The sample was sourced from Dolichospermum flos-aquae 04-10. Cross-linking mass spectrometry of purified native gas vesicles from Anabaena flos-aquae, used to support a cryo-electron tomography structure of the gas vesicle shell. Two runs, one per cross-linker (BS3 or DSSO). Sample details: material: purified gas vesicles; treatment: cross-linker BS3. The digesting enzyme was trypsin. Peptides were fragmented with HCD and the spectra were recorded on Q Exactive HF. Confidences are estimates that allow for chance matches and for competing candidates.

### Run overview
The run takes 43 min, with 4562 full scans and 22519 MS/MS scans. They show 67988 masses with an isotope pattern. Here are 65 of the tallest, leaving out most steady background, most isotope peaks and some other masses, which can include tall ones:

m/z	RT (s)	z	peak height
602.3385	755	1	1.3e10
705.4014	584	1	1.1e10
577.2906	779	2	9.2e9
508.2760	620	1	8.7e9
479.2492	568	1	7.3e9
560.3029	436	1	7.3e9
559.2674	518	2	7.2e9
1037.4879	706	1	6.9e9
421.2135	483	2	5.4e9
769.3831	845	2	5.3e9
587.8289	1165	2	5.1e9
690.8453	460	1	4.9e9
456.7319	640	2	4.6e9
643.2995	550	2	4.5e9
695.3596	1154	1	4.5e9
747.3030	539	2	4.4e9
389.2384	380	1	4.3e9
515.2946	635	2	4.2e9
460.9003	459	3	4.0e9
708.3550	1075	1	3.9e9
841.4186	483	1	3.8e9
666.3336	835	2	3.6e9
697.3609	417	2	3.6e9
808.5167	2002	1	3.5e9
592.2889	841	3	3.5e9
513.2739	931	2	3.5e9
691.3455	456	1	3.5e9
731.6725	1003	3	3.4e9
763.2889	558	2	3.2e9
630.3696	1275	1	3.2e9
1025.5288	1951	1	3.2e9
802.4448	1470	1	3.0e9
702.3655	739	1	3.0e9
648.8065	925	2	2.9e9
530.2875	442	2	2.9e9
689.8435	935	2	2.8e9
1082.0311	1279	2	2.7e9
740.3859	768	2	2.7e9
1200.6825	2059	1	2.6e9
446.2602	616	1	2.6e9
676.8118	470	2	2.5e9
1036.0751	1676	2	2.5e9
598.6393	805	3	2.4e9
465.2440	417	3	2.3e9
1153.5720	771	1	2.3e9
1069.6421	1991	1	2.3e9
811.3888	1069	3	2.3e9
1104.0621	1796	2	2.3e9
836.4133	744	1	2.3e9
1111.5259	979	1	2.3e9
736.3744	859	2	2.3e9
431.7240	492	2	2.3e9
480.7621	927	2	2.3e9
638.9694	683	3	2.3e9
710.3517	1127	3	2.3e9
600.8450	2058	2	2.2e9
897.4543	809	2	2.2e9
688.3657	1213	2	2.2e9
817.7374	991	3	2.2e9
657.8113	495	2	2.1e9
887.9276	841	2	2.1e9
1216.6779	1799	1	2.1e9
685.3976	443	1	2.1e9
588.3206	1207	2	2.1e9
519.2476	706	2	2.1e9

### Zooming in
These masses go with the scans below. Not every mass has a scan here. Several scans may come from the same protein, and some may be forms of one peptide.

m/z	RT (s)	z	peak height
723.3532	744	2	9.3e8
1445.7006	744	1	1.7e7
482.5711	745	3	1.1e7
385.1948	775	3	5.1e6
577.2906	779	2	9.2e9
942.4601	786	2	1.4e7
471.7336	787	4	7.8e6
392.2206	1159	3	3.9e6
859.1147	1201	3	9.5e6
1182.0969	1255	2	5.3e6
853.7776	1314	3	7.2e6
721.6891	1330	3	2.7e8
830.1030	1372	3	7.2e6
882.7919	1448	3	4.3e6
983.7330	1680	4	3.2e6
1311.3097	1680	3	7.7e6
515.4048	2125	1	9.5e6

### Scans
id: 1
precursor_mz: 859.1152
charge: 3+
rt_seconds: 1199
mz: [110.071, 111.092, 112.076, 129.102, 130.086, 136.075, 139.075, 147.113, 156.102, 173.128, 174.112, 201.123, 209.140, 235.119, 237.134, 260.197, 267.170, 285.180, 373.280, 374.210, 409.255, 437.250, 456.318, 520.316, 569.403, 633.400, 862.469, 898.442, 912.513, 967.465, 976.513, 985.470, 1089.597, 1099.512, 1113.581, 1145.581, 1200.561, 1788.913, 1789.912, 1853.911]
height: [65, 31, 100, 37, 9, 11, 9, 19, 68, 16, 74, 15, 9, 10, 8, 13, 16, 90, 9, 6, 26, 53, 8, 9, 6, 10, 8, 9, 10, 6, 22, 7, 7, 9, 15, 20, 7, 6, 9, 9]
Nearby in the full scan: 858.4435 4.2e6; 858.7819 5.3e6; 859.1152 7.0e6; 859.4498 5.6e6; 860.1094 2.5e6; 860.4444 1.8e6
Call: ASKSIVHPSYNSNTLNNDIM[Oxidation]LIK
Confidence in the match: 90%
Could also be: none
Assignments: 110.071 (imm H); 129.102 (y1-H2O); 130.086 (y1-NH3); 136.075 (imm Y); 147.113 (y1); 260.197 (y2); 373.280 (y3); 374.210 (internal IM[Oxidation]L); 437.250 (internal SIVH); 456.318 (y4-CH4SO); 520.316 (y4); 569.403 (y5-CH4SO); 633.400 (y5); 862.469 (y7); 912.513 (y8-CH4SO); 976.513 (y8); 1089.597 (y9); 1788.913 (y16-CH4SO); 1789.912 (y16-CH4SO iso1)

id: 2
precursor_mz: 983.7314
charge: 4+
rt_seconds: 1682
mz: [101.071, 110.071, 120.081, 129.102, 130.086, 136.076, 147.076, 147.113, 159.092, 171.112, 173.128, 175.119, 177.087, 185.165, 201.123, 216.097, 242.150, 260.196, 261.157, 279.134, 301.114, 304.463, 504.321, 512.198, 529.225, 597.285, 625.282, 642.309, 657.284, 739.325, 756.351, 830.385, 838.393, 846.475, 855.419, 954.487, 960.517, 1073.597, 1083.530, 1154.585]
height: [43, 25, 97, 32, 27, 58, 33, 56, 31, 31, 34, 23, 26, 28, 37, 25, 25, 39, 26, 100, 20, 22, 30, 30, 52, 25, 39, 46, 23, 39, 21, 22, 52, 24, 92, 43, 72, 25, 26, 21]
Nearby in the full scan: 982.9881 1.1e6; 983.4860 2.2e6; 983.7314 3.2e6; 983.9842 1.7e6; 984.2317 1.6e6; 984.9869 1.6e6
Call: LGEDNINVVEGNEQFISASKSIVHPSYNSNTLNNDI
Confidence in the match: 60%
Could also be: none
Assignments: 101.071 (imm Q); 110.071 (imm H); 120.081 (imm F); 136.076 (imm Y); 171.112 (b2); 173.128 (internal IS-CO); 201.123 (internal IS); 216.097 (internal NT); 301.114 (internal EGN); 512.198 (b5-NH3); 529.225 (b5); 625.282 (b6-NH3); 642.309 (b6); 739.325 (b7-NH3); 756.351 (b7); 838.393 (b8-NH3); 855.419 (b8); 954.487 (b9); 1083.530 (b10)

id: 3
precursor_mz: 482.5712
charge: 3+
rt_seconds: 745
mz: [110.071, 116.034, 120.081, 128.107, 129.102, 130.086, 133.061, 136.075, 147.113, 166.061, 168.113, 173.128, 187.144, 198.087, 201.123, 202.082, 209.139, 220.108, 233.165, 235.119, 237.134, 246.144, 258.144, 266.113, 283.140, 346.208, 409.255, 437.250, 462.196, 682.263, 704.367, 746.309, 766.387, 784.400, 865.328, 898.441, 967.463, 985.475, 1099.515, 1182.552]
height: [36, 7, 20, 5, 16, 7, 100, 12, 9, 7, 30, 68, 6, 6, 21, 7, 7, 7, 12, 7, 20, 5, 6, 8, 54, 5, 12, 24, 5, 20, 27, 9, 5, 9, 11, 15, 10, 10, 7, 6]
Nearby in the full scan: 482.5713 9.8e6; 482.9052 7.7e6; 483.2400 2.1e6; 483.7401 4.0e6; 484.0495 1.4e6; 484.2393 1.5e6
Call: SIVHPSYNSNTLN
Confidence in the match: 99%
Could also be: none
Assignments: 110.071 (imm H); 116.034 (y1-NH3); 133.061 (y1); 136.075 (imm Y); 173.128 (a2); 201.123 (b2); 202.082 (internal NS); 209.139 (internal VH-CO); 235.119 (internal HP); 237.134 (internal VH); 246.144 (y2); 409.255 (a4); 437.250 (b4); 462.196 (internal PSYN); 766.387 (b7-H2O); 784.400 (b7); 898.441 (b8); 967.463 (b9-H2O); 985.475 (b9); 1099.515 (b10); 1182.552 (b11-H2O)

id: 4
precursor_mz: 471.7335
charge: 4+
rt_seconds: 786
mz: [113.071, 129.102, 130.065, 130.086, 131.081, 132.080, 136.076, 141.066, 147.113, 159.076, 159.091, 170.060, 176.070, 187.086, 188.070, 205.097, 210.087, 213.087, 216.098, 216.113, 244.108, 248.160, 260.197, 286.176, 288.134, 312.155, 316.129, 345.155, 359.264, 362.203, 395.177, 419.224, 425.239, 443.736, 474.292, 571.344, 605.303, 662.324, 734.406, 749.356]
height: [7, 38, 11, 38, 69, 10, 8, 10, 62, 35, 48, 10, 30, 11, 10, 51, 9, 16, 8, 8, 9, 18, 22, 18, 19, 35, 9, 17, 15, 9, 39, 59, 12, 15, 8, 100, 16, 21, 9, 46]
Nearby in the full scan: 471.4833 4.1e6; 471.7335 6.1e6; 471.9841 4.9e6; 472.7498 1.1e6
Call: SGWGNTKSSGTSYPDVLK
Confidence in the match: 90%
Could also be: none
Assignments: 129.102 (y1-H2O); 130.086 (y1-NH3); 136.076 (imm Y); 147.113 (y1); 159.091 (imm W); 260.197 (y2); 286.176 (y5^2); 312.155 (internal PDV); 359.264 (y3); 425.239 (internal PDVL); 474.292 (y4); 571.344 (y5); 734.406 (y6)

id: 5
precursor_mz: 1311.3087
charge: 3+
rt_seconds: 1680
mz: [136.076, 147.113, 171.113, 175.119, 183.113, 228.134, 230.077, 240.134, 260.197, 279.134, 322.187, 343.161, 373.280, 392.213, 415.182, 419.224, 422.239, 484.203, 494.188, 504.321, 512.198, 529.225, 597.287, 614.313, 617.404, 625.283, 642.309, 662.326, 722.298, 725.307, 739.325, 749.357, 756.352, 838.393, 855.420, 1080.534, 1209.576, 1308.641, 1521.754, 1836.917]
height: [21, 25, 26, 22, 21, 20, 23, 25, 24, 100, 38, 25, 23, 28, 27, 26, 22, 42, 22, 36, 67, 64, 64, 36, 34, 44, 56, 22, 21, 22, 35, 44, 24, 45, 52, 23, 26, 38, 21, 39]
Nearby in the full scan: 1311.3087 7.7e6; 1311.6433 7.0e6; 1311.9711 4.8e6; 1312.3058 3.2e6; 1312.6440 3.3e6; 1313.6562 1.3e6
Call: LGEDNINVVEGNEQFISASKSIVHPSYNSNTLNNDI
Confidence in the match: 60%
Could also be: none
Assignments: 136.076 (imm Y); 171.113 (b2); 343.161 (y3-H2O); 415.182 (b4); 512.198 (b5-NH3); 529.225 (b5); 614.313 (a6); 625.283 (b6-NH3); 642.309 (b6); 739.325 (b7-NH3); 756.352 (b7); 838.393 (b8-NH3); 855.420 (b8); 1521.754 (b28^2)

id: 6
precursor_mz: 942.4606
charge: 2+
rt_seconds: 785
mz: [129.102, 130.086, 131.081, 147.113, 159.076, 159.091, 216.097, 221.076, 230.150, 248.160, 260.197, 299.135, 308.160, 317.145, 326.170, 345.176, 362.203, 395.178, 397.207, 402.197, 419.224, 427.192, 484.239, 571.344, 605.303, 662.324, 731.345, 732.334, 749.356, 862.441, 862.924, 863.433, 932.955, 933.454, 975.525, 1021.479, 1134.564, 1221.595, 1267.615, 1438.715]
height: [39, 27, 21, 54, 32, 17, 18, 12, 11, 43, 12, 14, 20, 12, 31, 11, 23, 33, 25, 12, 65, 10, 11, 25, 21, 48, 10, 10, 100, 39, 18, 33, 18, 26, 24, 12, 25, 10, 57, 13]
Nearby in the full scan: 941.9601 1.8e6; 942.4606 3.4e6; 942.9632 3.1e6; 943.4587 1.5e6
Same neutral mass as scan 4, in a different charge state and at about the same time. Recurring here: scan 4's y1, y2 and y5.
Call: SGWGNTKSSGTSYPDVLK
Confidence in the match: 60%
Could also be: none
Assignments: 129.102 (y1-H2O); 130.086 (y1-NH3); 147.113 (y1); 159.091 (imm W); 260.197 (y2); 571.344 (y5); 731.345 (b7); 933.454 (parent-H2O^2)

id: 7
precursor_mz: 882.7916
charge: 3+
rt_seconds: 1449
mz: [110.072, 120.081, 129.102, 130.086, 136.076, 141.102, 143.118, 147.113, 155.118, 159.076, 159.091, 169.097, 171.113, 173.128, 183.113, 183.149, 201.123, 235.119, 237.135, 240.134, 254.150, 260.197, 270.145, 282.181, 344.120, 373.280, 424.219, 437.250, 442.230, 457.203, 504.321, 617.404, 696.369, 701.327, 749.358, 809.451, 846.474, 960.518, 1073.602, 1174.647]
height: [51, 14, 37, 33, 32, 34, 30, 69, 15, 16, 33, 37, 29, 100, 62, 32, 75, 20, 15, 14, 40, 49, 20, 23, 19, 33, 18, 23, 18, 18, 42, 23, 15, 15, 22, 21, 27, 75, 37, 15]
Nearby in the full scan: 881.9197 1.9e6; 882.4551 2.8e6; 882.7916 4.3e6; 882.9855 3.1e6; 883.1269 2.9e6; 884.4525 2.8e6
Against scan 1, this peptide measures about 71.03 Da heavier. The peaks in common include scan 1's y1, y2 and y3.
Call: SASKSIVHPSYNSNTLNNDIMLIK
Confidence in the match: 90%
Could also be: none
Assignments: 110.072 (imm H); 129.102 (y1-H2O); 130.086 (y1-NH3); 136.076 (imm Y); 147.113 (y1); 159.076 (b2); 260.197 (y2); 344.120 (internal NND); 373.280 (y3); 437.250 (internal SIVH); 457.203 (internal LNND); 504.321 (y4); 617.404 (y5); 846.474 (y7); 960.518 (y8); 1073.602 (y9); 1174.647 (y10)

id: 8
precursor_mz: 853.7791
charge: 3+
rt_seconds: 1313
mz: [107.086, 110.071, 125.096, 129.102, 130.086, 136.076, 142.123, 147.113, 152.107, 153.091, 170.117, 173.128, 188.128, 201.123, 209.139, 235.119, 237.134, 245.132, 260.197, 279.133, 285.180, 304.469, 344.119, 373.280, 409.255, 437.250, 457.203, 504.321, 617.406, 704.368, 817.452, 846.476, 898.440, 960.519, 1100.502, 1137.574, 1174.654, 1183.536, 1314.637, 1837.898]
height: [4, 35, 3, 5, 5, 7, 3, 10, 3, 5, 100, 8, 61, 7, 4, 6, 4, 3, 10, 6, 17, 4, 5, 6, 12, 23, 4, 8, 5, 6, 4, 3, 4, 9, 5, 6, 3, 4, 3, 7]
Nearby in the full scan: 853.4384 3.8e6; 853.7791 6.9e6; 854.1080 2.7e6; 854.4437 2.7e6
Compared with scan 1, the neutral mass is about 16.01 Da lighter. The peaks in common include that scan's y1, y2 and y3. Shifted by that mass: scan 1's y5 to 617.406, y7 to 846.476, y8 to 960.519.
Call: ASKSIVHPSYNSNTLNNDIMLIK
Confidence in the match: 90%
Could also be: none
Assignments: 110.071 (imm H); 129.102 (y1-H2O); 130.086 (y1-NH3); 136.076 (imm Y); 147.113 (y1); 260.197 (y2); 344.119 (internal NND); 373.280 (y3); 437.250 (internal SIVH); 457.203 (internal LNND); 504.321 (y4); 617.406 (y5); 846.476 (y7); 960.519 (y8); 1174.654 (y10)

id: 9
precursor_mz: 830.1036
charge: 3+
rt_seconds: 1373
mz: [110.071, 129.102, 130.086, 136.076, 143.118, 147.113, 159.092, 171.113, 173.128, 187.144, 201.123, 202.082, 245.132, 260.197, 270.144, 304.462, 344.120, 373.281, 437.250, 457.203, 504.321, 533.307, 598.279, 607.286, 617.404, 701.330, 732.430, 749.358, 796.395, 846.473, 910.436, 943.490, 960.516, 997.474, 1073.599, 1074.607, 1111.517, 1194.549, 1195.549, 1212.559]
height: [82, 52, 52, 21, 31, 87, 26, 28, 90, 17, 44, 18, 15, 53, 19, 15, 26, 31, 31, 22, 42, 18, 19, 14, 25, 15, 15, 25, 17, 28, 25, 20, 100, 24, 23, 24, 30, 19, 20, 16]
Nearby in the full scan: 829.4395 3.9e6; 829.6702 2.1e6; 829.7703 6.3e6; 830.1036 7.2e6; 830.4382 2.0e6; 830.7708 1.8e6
Compared with scan 8, this peptide measures about 71.03 Da lighter. The peaks in common include scan 8's y1, y2, y3, y4, y5, y7 and y8.
Call: SKSIVHPSYNSNTLNNDIMLIK
Confidence in the match: 90%
Could also be: none
Assignments: 110.071 (imm H); 129.102 (y1-H2O); 130.086 (y1-NH3); 136.076 (imm Y); 147.113 (y1); 173.128 (internal SI-CO); 187.144 (y3^2); 201.123 (internal SI); 202.082 (internal NS); 245.132 (internal IM); 260.197 (y2); 344.120 (internal NND); 373.281 (y3); 437.250 (internal SIVH); 457.203 (internal LNND); 504.321 (y4); 617.404 (y5); 732.430 (y6); 846.473 (y7); 943.490 (y8-NH3); 960.516 (y8); 1073.599 (y9); 1074.607 (y9 iso1)

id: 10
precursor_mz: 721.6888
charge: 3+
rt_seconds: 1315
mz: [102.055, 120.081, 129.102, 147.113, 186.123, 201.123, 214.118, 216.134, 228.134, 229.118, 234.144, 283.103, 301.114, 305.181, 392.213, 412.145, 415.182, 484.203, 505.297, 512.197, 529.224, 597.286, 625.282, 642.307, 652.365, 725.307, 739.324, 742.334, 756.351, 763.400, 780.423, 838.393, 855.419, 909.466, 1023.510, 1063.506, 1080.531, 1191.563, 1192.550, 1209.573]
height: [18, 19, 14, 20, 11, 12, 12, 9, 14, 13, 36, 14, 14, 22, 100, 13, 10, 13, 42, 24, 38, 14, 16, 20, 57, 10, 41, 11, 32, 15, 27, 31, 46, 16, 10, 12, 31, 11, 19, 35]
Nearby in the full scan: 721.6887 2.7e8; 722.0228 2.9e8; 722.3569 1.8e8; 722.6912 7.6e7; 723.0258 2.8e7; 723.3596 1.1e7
Call: LGEDNINVVEGNEQFISASK
Confidence in the match: 99%
Could also be: none
Assignments: 102.055 (imm E); 120.081 (imm F); 129.102 (y1-H2O); 147.113 (y1); 186.123 (internal NV-CO); 201.123 (internal IS); 214.118 (internal NV); 216.134 (y2-H2O); 228.134 (internal NI); 229.118 (internal VE); 234.144 (y2); 283.103 (internal EGN-H2O); 301.114 (internal EGN); 305.181 (y3); 392.213 (y4); 415.182 (b4); 505.297 (y5); 512.197 (b5-NH3); 529.224 (b5); 625.282 (b6-NH3); 642.307 (b6); 652.365 (y6); 739.324 (b7-NH3); 756.351 (b7); 763.400 (y7-NH3); 780.423 (y7); 838.393 (b8-NH3); 855.419 (b8); 909.466 (y8); 1023.510 (y9); 1063.506 (y10-NH3); 1080.531 (y10); 1191.563 (y11-H2O); 1192.550 (y11-NH3); 1209.573 (y11)

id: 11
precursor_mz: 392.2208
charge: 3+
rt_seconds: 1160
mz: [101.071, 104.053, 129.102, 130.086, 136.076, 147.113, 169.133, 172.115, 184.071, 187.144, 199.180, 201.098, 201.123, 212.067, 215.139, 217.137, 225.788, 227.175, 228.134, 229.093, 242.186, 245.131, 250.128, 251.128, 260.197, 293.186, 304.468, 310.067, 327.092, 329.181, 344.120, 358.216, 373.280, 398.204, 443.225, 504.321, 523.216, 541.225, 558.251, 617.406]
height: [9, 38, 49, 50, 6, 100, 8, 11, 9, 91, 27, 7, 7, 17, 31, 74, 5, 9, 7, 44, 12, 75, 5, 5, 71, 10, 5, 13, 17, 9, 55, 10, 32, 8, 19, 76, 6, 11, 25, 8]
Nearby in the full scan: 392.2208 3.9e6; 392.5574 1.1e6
Relative to scan 9, this peptide measures about 1313.65 Da lighter. The peaks in common include scan 9's y1, y2, y3, y3^2, y4 and y5.
Call: TLNNDIMLIK
Confidence in the match: 99%
Could also be: none
Assignments: 104.053 (imm M); 129.102 (y1-H2O); 130.086 (y1-NH3); 147.113 (y1); 187.144 (y3^2); 199.180 (internal LI-CO); 201.098 (internal NN-CO); 215.139 (b2); 217.137 (internal IM-CO); 227.175 (internal LI); 228.134 (internal LN); 229.093 (internal NN); 242.186 (y2-H2O); 245.131 (internal IM); 260.197 (y2); 329.181 (b3); 344.120 (internal NND); 358.216 (internal IML); 373.280 (y3); 443.225 (b4); 504.321 (y4); 541.225 (b5-NH3); 558.251 (b5); 617.406 (y5)

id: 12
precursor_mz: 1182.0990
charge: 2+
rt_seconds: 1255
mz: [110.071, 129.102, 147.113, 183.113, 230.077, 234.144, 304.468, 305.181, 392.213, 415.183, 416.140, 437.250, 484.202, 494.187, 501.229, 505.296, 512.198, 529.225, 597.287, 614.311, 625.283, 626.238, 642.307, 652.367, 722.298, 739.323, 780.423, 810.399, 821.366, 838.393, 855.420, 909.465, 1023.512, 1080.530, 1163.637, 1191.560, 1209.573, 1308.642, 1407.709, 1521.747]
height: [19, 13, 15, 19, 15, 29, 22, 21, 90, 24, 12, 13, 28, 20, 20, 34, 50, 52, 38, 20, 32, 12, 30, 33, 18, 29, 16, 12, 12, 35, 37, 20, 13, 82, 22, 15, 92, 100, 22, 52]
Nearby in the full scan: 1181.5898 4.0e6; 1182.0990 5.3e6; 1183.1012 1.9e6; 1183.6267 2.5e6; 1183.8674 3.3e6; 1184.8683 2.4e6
Compared with scan 10, the neutral mass is about 200.14 Da heavier. The peaks in common include scan 10's b4, b5, b6 and b8.
Call: LGEDNINVVEGNEQFISASKSI
Confidence in the match: 60%
Could also be: none
Assignments: 415.183 (b4); 416.140 (internal GEDN); 501.229 (a5); 505.296 (y5); 512.198 (b5-NH3); 529.225 (b5); 614.311 (a6); 625.283 (b6-NH3); 642.307 (b6); 739.323 (b7-NH3); 838.393 (b8-NH3); 855.420 (b8); 909.465 (y17-NH3^2); 1023.512 (y19-H2O^2)

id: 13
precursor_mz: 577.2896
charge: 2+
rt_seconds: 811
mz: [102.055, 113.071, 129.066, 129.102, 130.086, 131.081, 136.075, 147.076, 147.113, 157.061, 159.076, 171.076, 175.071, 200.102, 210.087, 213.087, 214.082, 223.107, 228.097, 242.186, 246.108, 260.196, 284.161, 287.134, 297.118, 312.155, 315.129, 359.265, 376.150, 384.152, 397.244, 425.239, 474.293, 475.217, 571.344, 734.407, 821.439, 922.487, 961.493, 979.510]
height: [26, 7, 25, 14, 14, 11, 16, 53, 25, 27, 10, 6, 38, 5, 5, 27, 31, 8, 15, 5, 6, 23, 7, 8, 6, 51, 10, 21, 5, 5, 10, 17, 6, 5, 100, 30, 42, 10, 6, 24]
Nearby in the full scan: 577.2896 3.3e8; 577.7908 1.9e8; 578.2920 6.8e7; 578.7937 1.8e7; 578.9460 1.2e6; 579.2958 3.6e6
Relative to scan 4, the neutral mass is about 730.34 Da lighter. Recurring here: scan 4's y1, y2, y3, y4, y5 and y6.
Call: SSGTSYPDVLK
Confidence in the match: 99%
Could also be: none
Assignments: 129.102 (y1-H2O); 130.086 (y1-NH3); 131.081 (internal GT-CO); 136.075 (imm Y); 147.076 (a2); 147.113 (y1); 157.061 (b2-H2O); 159.076 (internal GT); 175.071 (b2); 213.087 (internal PD); 214.082 (b3-H2O); 228.097 (internal SGT-H2O); 242.186 (y2-H2O); 246.108 (internal SGT); 260.196 (y2); 312.155 (internal PDV); 315.129 (b4-H2O); 359.265 (y3); 376.150 (internal YPD); 425.239 (internal PDVL); 474.293 (y4); 475.217 (internal YPDV); 571.344 (y5); 734.407 (y6); 821.439 (y7); 922.487 (y8); 961.493 (y9-H2O); 979.510 (y9)

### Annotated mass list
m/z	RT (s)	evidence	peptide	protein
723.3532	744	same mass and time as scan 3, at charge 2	SIVHPSYNSNTLN	PRSS1 of Bos taurus, a contaminant
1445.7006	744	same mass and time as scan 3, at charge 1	SIVHPSYNSNTLN	PRSS1 of Bos taurus, a contaminant
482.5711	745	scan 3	SIVHPSYNSNTLN	PRSS1 of Bos taurus, a contaminant
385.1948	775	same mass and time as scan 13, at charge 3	SSGTSYPDVLK	PRSS1 of Bos taurus, a contaminant
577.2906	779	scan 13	SSGTSYPDVLK	PRSS1 of Bos taurus, a contaminant
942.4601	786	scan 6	SGWGNTKSSGTSYPDVLK (uncertain)	PRSS1 of Bos taurus, a contaminant, if the peptide is right
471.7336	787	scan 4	SGWGNTKSSGTSYPDVLK	PRSS1 of Bos taurus, a contaminant
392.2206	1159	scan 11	TLNNDIMLIK	PRSS1 of Bos taurus, a contaminant
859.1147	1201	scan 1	ASKSIVHPSYNSNTLNNDIM[Oxidation]LIK	PRSS1 of Bos taurus, a contaminant
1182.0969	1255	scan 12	LGEDNINVVEGNEQFISASKSI (uncertain)	PRSS1 of Bos taurus, a contaminant, if the peptide is right
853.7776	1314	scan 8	ASKSIVHPSYNSNTLNNDIMLIK	PRSS1 of Bos taurus, a contaminant
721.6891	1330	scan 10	LGEDNINVVEGNEQFISASK	PRSS1 of Bos taurus, a contaminant
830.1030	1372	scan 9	SKSIVHPSYNSNTLNNDIMLIK	PRSS1 of Bos taurus, a contaminant
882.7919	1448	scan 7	SASKSIVHPSYNSNTLNNDIMLIK	PRSS1 of Bos taurus, a contaminant
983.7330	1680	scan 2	LGEDNINVVEGNEQFISASKSIVHPSYNSNTLNNDI (uncertain)	PRSS1 of Bos taurus, a contaminant, if the peptide is right
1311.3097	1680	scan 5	LGEDNINVVEGNEQFISASKSIVHPSYNSNTLNNDI (uncertain)	PRSS1 of Bos taurus, a contaminant, if the peptide is right
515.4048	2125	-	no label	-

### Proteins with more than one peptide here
- Scans 1, 3, 4, 7, 8, 9, 10, 11 and 13: 8 peptides of Serine protease 1 (PRSS1, P00760, Bos taurus), a common contaminant. These scans cover residues 73-112 and 142-159 of its 246 residues. Scans 2, 5, 6 and 12 may belong here too.